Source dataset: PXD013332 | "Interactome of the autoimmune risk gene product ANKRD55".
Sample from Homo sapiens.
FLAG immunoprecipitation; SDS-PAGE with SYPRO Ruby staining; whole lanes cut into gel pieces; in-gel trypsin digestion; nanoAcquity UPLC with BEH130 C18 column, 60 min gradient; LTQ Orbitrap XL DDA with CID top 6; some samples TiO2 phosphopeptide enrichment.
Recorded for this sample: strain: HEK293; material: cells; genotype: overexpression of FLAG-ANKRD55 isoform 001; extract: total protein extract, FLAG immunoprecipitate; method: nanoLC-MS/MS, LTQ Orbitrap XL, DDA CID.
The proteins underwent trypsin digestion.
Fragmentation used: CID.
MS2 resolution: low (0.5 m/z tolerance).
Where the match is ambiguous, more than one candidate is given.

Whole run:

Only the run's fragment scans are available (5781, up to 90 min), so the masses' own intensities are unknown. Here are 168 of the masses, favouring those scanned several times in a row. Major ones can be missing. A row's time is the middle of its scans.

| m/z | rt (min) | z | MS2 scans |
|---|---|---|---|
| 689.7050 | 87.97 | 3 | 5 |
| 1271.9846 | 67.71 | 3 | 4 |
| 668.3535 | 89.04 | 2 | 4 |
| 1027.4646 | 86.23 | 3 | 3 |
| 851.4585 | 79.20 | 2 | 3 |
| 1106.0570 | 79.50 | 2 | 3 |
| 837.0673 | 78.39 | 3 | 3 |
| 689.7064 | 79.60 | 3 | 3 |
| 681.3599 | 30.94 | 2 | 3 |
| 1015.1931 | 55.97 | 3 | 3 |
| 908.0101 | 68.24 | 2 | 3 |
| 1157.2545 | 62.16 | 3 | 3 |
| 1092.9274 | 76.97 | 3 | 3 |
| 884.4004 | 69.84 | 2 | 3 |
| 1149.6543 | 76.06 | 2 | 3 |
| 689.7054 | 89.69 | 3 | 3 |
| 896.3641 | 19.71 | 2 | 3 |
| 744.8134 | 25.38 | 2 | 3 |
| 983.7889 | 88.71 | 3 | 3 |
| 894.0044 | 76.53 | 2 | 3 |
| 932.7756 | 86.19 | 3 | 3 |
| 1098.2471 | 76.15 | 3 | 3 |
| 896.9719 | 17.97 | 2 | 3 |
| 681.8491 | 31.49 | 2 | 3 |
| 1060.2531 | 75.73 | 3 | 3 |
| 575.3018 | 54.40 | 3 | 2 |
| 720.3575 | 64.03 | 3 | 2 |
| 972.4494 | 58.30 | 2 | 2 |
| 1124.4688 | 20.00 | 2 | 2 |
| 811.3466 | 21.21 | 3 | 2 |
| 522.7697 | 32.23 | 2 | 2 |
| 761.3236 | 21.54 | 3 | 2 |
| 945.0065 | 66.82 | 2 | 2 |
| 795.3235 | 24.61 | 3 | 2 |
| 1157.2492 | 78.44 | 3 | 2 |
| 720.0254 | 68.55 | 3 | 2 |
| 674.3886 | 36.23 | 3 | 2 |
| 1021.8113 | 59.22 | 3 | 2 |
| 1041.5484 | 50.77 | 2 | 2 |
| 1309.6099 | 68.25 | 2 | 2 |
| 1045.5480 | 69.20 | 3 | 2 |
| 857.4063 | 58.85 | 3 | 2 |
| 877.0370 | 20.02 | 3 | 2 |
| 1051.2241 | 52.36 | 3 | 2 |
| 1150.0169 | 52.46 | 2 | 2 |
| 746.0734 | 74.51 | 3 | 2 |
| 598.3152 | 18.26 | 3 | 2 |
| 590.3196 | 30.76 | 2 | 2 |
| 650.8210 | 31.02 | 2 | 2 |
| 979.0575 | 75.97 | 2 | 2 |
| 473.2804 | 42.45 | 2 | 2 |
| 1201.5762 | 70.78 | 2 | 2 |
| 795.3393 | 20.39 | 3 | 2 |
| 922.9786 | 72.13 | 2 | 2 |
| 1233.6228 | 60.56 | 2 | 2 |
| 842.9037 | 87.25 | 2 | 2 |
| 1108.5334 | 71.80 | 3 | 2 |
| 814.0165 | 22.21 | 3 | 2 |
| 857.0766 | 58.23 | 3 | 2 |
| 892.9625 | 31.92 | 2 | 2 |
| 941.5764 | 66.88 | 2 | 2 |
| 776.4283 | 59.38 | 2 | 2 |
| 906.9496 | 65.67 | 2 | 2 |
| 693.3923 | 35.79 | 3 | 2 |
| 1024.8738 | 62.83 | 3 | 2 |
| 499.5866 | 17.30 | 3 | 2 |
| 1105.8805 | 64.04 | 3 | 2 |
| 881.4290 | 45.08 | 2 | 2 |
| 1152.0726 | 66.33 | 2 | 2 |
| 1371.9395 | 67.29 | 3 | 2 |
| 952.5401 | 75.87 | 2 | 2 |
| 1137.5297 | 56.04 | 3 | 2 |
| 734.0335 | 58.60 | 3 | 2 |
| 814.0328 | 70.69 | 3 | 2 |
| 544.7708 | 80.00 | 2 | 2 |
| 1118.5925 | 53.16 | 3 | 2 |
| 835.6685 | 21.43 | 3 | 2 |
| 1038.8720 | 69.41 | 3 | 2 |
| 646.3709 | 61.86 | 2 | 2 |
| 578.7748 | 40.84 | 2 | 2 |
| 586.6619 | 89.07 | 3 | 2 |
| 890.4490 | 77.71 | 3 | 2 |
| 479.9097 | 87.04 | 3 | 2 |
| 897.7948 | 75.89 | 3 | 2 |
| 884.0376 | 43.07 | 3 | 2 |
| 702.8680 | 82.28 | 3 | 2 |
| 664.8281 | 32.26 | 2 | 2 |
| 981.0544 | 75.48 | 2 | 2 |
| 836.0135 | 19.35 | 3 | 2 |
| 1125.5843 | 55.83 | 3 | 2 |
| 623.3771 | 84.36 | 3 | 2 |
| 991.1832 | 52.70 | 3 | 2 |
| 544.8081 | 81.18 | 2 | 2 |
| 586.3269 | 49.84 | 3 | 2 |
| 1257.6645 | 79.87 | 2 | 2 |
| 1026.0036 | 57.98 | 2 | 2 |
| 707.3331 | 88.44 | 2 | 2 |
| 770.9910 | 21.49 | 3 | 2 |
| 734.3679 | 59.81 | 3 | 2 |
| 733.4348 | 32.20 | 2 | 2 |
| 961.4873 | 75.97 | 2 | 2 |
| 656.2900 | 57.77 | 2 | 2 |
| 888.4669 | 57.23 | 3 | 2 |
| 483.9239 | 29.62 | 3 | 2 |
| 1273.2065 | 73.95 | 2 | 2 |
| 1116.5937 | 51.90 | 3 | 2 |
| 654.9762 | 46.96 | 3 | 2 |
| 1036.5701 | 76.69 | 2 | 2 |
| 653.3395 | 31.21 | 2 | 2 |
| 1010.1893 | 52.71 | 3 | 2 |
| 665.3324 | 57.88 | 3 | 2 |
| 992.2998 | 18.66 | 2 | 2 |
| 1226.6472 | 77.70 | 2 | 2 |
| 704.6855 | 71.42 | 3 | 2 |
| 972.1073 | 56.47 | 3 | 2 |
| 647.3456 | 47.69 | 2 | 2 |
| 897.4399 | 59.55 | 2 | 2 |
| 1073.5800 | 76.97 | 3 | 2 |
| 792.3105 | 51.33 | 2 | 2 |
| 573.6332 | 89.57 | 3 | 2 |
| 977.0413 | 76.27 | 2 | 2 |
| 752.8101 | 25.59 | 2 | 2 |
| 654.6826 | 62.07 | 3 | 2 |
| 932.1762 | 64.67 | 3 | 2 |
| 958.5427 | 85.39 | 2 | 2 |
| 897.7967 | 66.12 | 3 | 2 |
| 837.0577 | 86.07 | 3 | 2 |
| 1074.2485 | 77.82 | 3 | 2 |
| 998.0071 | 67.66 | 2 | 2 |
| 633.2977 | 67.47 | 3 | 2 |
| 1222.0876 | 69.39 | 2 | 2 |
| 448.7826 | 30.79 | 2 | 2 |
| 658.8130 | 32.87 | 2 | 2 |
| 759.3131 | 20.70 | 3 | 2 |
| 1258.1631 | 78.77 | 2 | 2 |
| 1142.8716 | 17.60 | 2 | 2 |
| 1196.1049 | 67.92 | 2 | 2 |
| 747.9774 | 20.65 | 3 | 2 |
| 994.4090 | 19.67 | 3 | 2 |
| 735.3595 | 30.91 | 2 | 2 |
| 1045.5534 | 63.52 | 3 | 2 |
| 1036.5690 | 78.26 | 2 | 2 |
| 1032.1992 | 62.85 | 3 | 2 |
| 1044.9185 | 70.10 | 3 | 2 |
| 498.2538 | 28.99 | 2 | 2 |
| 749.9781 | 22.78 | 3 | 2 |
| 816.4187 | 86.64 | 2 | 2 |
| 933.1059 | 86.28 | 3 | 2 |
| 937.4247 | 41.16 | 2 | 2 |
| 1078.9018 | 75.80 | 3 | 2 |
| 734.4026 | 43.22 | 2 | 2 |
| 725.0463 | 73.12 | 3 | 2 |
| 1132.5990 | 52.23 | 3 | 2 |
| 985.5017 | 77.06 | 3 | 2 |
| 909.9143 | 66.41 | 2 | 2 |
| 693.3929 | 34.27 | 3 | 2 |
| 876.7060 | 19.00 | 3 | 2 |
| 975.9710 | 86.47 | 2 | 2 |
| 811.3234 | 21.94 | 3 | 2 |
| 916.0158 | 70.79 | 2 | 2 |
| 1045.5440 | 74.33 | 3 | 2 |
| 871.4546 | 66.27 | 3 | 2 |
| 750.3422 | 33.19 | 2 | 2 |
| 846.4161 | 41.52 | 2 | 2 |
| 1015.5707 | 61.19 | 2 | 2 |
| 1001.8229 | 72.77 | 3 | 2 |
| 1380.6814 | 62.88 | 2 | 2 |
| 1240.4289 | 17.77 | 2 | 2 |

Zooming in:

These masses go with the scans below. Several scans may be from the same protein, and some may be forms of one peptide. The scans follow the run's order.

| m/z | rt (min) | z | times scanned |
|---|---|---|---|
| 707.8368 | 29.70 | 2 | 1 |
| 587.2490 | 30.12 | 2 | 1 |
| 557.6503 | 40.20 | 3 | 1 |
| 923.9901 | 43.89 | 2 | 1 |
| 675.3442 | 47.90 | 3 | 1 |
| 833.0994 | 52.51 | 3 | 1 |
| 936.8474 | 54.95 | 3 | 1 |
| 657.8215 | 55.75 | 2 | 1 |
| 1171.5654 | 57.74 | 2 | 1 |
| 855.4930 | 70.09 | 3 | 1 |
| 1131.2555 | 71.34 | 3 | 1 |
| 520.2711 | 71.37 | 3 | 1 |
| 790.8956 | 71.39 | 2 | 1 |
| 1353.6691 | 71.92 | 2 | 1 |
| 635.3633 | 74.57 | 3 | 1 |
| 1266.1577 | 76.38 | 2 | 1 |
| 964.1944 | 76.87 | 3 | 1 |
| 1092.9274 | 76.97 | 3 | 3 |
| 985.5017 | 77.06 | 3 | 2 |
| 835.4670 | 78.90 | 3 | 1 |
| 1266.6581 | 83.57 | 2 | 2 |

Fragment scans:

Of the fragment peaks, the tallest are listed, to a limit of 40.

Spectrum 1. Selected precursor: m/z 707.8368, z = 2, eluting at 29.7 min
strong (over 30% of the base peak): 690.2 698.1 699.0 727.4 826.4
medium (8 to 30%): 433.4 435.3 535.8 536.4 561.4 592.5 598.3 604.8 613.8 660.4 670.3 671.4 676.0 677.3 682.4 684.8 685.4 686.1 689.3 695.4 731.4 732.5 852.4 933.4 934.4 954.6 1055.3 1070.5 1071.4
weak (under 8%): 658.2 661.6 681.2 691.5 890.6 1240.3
Fragment assignments: 435.3 y_3; 598.3 y_4; 613.8 y_10++; 670.3 b_7-H2O; 671.4 b_7-NH3; 699.0 precursor-H2O++; 727.4 y_5; 826.4 y_6; 954.6 y_7
Potential peptides:
1. STGNTQVEYM(+15.99)IR [very strong]

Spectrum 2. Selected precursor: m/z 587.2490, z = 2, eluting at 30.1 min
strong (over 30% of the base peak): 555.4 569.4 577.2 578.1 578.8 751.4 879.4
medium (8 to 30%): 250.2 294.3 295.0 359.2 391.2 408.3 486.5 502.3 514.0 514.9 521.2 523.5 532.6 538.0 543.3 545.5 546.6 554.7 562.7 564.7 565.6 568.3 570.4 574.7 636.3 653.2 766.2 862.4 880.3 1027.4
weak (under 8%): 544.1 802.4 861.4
Fragment assignments: 294.3 y_2; 295.0 b_2; 391.2 y_3-NH3; 408.3 y_3; 514.0 y_8++; 521.2 b_4-NH3; 578.1 precursor-H2O++; 636.3 y_5; 653.2 b_5; 751.4 y_6; 766.2 b_6; 861.4 y_7-H2O; 879.4 y_7; 880.3 b_7; 1027.4 b_8
Potential peptides:
1. M(+15.99)M(+15.99)QDDLNFK [very strong]

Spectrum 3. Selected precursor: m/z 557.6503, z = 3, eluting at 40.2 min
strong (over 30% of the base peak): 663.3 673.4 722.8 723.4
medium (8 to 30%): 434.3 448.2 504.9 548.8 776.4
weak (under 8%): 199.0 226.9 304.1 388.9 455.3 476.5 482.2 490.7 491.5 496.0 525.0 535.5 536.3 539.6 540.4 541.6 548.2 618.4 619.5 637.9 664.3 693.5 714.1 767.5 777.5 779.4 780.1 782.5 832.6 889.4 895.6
Fragment assignments: 388.9 b_7++; 448.2 y_7++; 455.3 b_4; 504.9 y_8++ or b_9-H2O++; 663.3 b_6; 664.3 b_6 M+1; 722.8 y_12++; 776.4 b_7; 777.5 b_7 M+1; 779.4 y_13++; 895.6 y_7
Potential peptides:
1. LLDIEGLYSKVRSR and a sodium ion in place of a proton (+21.982 Da), position not fixed by the fragments [weak]

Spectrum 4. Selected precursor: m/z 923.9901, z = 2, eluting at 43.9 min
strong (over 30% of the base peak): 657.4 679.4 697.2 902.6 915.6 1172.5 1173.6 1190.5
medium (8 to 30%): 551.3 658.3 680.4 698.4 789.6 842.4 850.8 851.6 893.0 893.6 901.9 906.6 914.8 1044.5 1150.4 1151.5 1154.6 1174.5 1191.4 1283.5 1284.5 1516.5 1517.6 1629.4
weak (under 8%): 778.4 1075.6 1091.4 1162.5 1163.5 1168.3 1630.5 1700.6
Fragment assignments: 789.6 y_7; 902.6 b_8; 914.8 precursor-H2O++; 1172.5 b_10-NH3; 1173.6 b_10-NH3 M+1; 1700.6 b_15
Potential peptides:
1. NLVTEDVMRMLVDLAK [weak]

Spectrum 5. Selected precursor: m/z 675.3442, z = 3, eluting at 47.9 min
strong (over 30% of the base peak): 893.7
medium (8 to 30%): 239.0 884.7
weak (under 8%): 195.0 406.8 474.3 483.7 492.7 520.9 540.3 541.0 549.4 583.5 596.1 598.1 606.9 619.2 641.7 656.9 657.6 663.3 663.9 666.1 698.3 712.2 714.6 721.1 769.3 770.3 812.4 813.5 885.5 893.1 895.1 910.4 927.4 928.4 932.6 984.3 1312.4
Fragment assignments: 656.9 y_12++; 812.4 y_7; 984.3 b_9
Potential peptides:
1. M(+15.99)QLHGEGSQDLSTKVHIK [strong]

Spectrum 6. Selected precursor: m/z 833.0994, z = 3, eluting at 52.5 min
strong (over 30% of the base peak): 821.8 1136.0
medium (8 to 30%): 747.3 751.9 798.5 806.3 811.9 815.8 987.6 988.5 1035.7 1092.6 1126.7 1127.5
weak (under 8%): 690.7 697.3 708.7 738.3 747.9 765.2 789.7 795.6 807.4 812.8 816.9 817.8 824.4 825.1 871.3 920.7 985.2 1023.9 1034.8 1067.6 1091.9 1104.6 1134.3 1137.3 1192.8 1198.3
Fragment assignments: none made
Potential peptides: unidentified

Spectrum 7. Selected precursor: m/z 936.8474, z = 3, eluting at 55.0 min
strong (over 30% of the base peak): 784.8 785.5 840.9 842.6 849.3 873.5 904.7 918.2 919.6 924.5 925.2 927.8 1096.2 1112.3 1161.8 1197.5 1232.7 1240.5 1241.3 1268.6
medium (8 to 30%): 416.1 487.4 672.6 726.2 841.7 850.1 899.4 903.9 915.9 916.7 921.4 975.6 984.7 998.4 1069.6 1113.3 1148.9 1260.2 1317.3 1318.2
Fragment assignments: 416.1 y_4; 487.4 y_5; 784.8 y_8 or y_17++; 849.3 b_17++ or y_18++; 899.4 b_18++; 927.8 b_19++; 975.6 b_20-H2O++; 984.7 b_20++; 998.4 b_10; 1069.6 b_22++; 1096.2 b_23-H2O++; 1161.8 b_24++; 1197.5 b_25++; 1232.7 b_26++; 1240.5 b_12; 1268.6 y_26++ or b_27++
Potential peptides:
1. DGTLKPGDTIIEPTSGNTGIGLALAAAVR [strong]

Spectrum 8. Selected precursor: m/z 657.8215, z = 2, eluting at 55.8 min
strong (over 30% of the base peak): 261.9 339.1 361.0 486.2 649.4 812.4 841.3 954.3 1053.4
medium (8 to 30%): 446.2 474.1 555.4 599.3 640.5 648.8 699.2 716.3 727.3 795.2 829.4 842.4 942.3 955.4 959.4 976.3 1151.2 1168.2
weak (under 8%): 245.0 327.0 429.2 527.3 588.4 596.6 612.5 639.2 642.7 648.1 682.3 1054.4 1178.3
Fragment assignments: 245.0 y_2-NH3; 261.9 y_2; 486.2 y_4 or b_4; 527.3 b_9++; 599.3 y_5; 648.8 precursor-H2O++; 699.2 b_6-NH3; 716.3 b_6; 812.4 b_7-NH3 or y_7-NH3; 829.4 y_7 or b_7; 1053.4 b_9; 1054.4 b_9 M+1
Potential peptides:
1. QQQTTEIHSDK [strong]

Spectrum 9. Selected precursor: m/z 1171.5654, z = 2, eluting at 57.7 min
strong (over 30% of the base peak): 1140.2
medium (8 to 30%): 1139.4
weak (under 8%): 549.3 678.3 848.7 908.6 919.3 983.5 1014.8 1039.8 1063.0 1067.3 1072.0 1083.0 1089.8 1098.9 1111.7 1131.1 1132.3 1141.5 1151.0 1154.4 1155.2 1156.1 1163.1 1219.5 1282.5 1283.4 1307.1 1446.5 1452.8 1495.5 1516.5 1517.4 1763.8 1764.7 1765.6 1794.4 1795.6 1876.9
Fragment assignments: 1154.4 b_10; 1155.2 b_10 M+1
Potential peptides:
1. HNDNIMLTKSGHMFHIDFGK [strong]

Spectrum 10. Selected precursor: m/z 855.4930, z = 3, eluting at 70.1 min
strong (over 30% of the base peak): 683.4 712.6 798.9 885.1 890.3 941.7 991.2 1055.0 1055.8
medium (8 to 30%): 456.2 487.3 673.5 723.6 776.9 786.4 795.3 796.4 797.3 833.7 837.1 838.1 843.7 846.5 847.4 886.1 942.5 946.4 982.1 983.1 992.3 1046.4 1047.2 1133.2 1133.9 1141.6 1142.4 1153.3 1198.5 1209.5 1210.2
Fragment assignments: 456.2 b_5; 487.3 y_4; 673.5 y_6; 683.4 b_7; 723.6 y_14++; 776.9 b_16++; 786.4 y_7; 796.4 b_8; 797.3 b_8 M+1; 833.7 b_17++; 885.1 y_17++; 890.3 b_18++; 941.7 y_18++; 982.1 b_20++ or y_19-H2O++; 991.2 y_19++; 1046.4 y_20-H2O++; 1055.0 y_20++; 1133.2 y_22++; 1153.3 b_23++
Potential peptides:
1. GIEGVQVIPLIPGAGEIIIADNIIK with a sodium ion in place of a proton (+21.982 Da); the site is not settled [weak]

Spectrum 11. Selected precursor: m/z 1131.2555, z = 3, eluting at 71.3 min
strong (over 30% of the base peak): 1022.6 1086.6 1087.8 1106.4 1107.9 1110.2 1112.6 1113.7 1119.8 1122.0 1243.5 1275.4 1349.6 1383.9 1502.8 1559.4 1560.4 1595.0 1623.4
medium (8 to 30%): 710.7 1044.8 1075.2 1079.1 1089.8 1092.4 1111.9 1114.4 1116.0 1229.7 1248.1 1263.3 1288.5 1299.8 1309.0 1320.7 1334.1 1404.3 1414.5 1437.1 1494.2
Fragment assignments: 710.7 y_14++; 1106.4 y_11; 1299.8 y_26-H2O++; 1309.0 y_26++; 1320.7 y_13; 1494.2 b_29-NH3++ or b_29-H2O++; 1502.8 b_29++; 1559.4 b_30++; 1595.0 b_31++; 1623.4 b_32++
Potential peptides:
1. EKGFDQAPVVDEAGVILGM(+15.99)VTLGNM(+15.99)LSSLLAGK [strong]

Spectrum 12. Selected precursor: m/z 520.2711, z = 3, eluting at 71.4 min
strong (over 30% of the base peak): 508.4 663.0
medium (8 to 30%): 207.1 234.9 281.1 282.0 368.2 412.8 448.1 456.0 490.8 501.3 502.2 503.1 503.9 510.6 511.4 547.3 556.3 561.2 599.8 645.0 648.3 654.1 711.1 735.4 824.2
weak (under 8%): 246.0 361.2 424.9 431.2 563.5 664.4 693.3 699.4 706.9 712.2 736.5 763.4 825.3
Fragment assignments: 207.1 a_2; 234.9 b_2; 246.0 y_2; 281.1 y_5++; 361.2 y_3; 368.2 y_7++; 412.8 b_7++; 424.9 y_8++; 431.2 y_4-NH3; 448.1 y_4; 456.0 b_8++; 490.8 b_9-H2O++; 547.3 b_10-H2O++; 556.3 b_10++; 561.2 y_5; 599.8 b_11++; 648.3 y_6; 663.0 y_12++; 693.3 b_6-H2O; 706.9 b_13++; 711.1 b_6; 712.2 b_6 M+1; 735.4 y_7; 824.2 b_7; 825.3 b_7 M+1
Potential peptides:
1. SFFSEIISSISDVK [very strong]

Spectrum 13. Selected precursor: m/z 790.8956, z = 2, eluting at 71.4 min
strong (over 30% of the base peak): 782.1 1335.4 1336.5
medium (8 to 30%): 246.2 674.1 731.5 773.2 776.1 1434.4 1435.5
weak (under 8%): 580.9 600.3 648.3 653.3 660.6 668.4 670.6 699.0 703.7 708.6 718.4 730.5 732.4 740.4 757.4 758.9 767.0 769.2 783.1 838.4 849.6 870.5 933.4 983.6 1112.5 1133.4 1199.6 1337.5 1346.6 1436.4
Fragment assignments: none made
Potential peptides: unidentified

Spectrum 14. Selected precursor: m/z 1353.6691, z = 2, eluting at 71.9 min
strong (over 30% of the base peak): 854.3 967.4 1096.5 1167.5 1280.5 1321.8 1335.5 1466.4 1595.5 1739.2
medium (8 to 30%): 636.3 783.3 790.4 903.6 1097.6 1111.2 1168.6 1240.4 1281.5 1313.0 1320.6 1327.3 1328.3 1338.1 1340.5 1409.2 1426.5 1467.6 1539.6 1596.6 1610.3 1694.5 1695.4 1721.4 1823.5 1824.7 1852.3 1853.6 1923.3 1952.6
Fragment assignments: 636.3 y_6; 783.3 y_7; 854.3 y_8; 967.4 y_9; 1096.5 y_10; 1097.6 y_10 M+1; 1111.2 b_11; 1167.5 y_11; 1168.6 y_11 M+1; 1240.4 b_12; 1280.5 y_12; 1281.5 y_12 M+1; 1426.5 b_14; 1466.4 y_14; 1467.6 y_14 M+1; 1539.6 b_15; 1595.5 y_15; 1596.6 y_15 M+1; 1694.5 y_16; 1695.4 y_16 M+1; 1823.5 y_17; 1824.7 y_17 M+1; 1952.6 y_18
Potential peptides:
1. APGTVLSQEEVEGELAELAM(+15.99)GFLGSR [very strong]

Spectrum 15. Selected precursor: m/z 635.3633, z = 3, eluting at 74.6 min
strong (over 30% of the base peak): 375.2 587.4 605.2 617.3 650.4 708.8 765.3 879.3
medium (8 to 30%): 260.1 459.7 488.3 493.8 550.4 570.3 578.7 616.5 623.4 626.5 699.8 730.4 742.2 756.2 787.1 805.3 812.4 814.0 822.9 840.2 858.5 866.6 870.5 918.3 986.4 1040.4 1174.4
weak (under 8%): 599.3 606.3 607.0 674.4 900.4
Fragment assignments: 260.1 y_2; 375.2 y_3; 459.7 b_9++; 488.3 y_4; 493.8 y_8++; 550.4 y_9++; 578.7 b_11-H2O++; 587.4 b_6-H2O or b_11++; 599.3 y_5-H2O; 605.2 b_6; 606.3 b_6 M+1; 607.0 y_10++; 617.3 y_5; 650.4 y_11++; 674.4 b_7-H2O; 699.8 b_13-H2O++; 708.8 b_13++; 730.4 y_6; 742.2 y_13++; 765.3 b_14++; 805.3 b_8; 814.0 b_15-H2O++; 822.9 b_15++; 858.5 y_7; 866.6 y_15++; 870.5 b_16-H2O++; 879.3 b_16++; 900.4 b_9-H2O; 918.3 b_9; 986.4 y_8
Potential peptides:
1. TATFAISILQQIELDLK [very strong]

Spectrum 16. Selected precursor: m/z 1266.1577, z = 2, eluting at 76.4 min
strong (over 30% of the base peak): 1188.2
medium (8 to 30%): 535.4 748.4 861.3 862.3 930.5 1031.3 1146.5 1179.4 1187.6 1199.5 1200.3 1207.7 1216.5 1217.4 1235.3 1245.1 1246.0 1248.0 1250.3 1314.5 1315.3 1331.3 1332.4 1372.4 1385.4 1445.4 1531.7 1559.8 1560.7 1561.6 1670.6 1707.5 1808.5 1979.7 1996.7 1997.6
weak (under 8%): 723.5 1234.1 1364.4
Fragment assignments: 1146.5 y_11; 1188.2 y_22++; 1199.5 b_11; 1200.3 b_11 M+1; 1217.4 y_12; 1314.5 b_12; 1315.3 b_12 M+1; 1332.4 y_13; 1385.4 b_13; 1445.4 y_14; 1560.7 y_15; 1561.6 y_15 M+1; 1707.5 y_16; 1808.5 y_17
Potential peptides:
1. GVPQIEVTFDIDANGILSVTATDR [strong]

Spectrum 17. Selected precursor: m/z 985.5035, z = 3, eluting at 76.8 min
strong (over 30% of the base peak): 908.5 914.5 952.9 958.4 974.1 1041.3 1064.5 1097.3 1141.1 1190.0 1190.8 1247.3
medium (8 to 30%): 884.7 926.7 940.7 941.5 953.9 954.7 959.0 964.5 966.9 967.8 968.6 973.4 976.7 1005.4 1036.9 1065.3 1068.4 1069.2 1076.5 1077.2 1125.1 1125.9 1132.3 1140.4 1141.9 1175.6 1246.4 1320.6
Fragment assignments: 884.7 y_14++; 914.5 y_23+++; 1041.3 y_17++; 1068.4 y_8; 1076.5 y_18++; 1190.0 y_20++
Potential peptides:
1. VDTM(+15.99)IVQAISLLDDLDKELNNYIM(+15.99)R [strong]

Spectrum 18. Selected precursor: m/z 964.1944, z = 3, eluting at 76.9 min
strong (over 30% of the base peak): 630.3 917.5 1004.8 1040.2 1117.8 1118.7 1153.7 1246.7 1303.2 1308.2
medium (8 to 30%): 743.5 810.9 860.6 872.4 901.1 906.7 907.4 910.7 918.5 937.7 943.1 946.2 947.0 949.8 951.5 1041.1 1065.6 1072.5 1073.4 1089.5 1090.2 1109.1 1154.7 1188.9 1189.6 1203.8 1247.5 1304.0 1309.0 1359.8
Fragment assignments: 630.3 y_5; 743.5 y_6; 810.9 b_17++; 860.6 b_18++; 872.4 y_7; 901.1 b_19-H2O++ or y_26-H2O+++; 1004.8 y_18++; 1040.2 y_19++; 1065.6 b_12-H2O or b_22-H2O++; 1072.5 y_9; 1073.4 y_9 M+1; 1089.5 y_20++; 1117.8 y_21++; 1153.7 y_22++; 1189.6 y_23++; 1246.7 y_24++; 1303.2 y_25++; 1308.2 b_26++; 1359.8 y_26++
Potential peptides:
1. TALLDAAGVASLLTTAEVVVTEIPKEEK with a sodium ion in place of a proton (+21.982 Da); the site is not settled [strong]

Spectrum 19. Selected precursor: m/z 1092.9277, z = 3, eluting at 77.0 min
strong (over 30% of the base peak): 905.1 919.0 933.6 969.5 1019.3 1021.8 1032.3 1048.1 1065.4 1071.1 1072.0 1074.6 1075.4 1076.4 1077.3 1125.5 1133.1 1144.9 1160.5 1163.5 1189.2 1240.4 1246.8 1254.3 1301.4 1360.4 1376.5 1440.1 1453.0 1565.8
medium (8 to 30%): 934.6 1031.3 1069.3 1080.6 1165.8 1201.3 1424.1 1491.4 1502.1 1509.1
Fragment assignments: 919.0 y_18++; 933.6 y_9; 934.6 y_9 M+1; 969.5 y_19++; 1019.3 y_20++; 1076.4 y_21++; 1125.5 b_10; 1133.1 y_22++; 1201.3 b_23++; 1360.4 y_26++; 1424.1 y_27++; 1453.0 b_28++; 1509.1 b_29++; 1565.8 b_30++
Potential peptides:
1. SENVQDLLLLDVTPLSLGIETAGGVM(+15.99)TVLIK and a sodium ion in place of a proton (+21.982 Da), position not fixed by the fragments [weak]

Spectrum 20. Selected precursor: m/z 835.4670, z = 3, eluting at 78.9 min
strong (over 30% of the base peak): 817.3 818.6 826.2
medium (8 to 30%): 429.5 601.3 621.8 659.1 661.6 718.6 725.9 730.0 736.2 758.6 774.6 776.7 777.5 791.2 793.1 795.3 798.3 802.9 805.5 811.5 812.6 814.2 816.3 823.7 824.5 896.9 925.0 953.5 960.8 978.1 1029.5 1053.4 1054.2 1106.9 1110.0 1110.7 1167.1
Fragment assignments: 811.5 y_15++; 896.9 y_17++; 925.0 y_18++; 960.8 y_19++; 1110.0 y_22++; 1167.1 y_23++
Potential peptides:
1. TALLDAAGVASLLTTAEVVVTEIPK, carrying a sodium ion in place of a proton (+21.982 Da) at an undetermined site [weak]

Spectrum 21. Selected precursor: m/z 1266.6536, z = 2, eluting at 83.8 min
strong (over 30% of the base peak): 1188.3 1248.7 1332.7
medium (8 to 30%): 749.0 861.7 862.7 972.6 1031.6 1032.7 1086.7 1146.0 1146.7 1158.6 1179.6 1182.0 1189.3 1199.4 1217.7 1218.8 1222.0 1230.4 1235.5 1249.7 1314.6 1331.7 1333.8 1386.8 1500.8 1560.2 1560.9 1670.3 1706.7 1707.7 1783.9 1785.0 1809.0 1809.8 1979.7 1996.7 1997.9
Fragment assignments: 1032.7 y_10; 1086.7 b_10; 1146.7 y_11; 1188.3 y_22++; 1199.4 b_11; 1217.7 y_12; 1218.8 y_12 M+1; 1314.6 b_12; 1332.7 y_13; 1333.8 y_13 M+1; 1560.9 y_15; 1707.7 y_16; 1809.0 y_17; 1809.8 y_17 M+1
Potential peptides:
1. GVPQIEVTFDIDANGILSVTATDR with an M+1 precursor [weak]
2. GVPQ(+0.98)IEVTFDIDANGILSVTATDR [very weak]

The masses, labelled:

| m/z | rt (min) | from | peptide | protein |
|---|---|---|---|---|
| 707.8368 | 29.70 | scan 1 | STGNTQVEYM(+15.99)IR | IFT56 |
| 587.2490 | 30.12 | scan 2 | M(+15.99)M(+15.99)QDDLNFK | IFT74 |
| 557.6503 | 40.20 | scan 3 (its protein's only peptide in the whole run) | LLDIEGLYSKVRSR and a sodium ion in place of a proton (+21.982 Da), position not fixed by the fragments (only a guess) | NUP205, if the peptide is right (rests on one peptide) |
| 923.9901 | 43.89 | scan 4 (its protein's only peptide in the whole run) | NLVTEDVMRMLVDLAK (uncertain) | GPI, if the peptide is right (rests on one peptide) |
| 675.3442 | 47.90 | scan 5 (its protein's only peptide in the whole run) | M(+15.99)QLHGEGSQDLSTKVHIK | TAS2R50 (rests on one peptide) |
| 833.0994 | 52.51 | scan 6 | unknown | - |
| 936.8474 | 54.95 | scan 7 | DGTLKPGDTIIEPTSGNTGIGLALAAAVR | CBS |
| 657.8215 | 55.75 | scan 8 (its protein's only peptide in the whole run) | QQQTTEIHSDK | TTLL5 (rests on one peptide) |
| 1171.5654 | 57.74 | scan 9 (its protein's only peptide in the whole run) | HNDNIMLTKSGHMFHIDFGK | PIK3C2G (rests on one peptide) |
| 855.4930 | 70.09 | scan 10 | GIEGVQVIPLIPGAGEIIIADNIIK, carrying a sodium ion in place of a proton (+21.982 Da) at an undetermined site (only a guess) | ABCD3, if the peptide is right |
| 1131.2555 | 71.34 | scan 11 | EKGFDQAPVVDEAGVILGM(+15.99)VTLGNM(+15.99)LSSLLAGK | CBS |
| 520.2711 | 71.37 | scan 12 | SFFSEIISSISDVK | PPP2R2A (or a close relative) |
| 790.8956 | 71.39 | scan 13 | unknown | - |
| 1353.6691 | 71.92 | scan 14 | APGTVLSQEEVEGELAELAM(+15.99)GFLGSR | PPM1F |
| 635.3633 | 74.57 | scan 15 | TATFAISILQQIELDLK | EIF4A1 |
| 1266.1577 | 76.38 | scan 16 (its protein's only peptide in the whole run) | GVPQIEVTFDIDANGILSVTATDR | HSPA6 (rests on one peptide) |
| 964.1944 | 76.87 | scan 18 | TALLDAAGVASLLTTAEVVVTEIPKEEK with a sodium ion in place of a proton (+21.982 Da); the site is not settled | HSPD1 |
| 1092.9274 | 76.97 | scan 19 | SENVQDLLLLDVTPLSLGIETAGGVM(+15.99)TVLIK with a sodium ion in place of a proton (+21.982 Da); the site is not settled (only a guess) | HSPA8, if the peptide is right |
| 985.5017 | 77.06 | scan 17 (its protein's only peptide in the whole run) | VDTM(+15.99)IVQAISLLDDLDKELNNYIM(+15.99)R | NOP58 (rests on one peptide) |
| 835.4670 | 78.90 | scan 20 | TALLDAAGVASLLTTAEVVVTEIPK with a sodium ion in place of a proton (+21.982 Da) (unlocalised) (only a guess) | HSPD1, if the peptide is right |
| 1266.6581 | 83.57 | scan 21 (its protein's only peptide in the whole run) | GVPQIEVTFDIDANGILSVTATDR with an M+1 precursor (uncertain) | HSPA6 (rests on one peptide) |

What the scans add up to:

- Scans 7 and 11: 2 peptides of Cystathionine beta-synthase (CBS, P35520). These scans cover residues 133-161 and 440-472 of its 551 residues.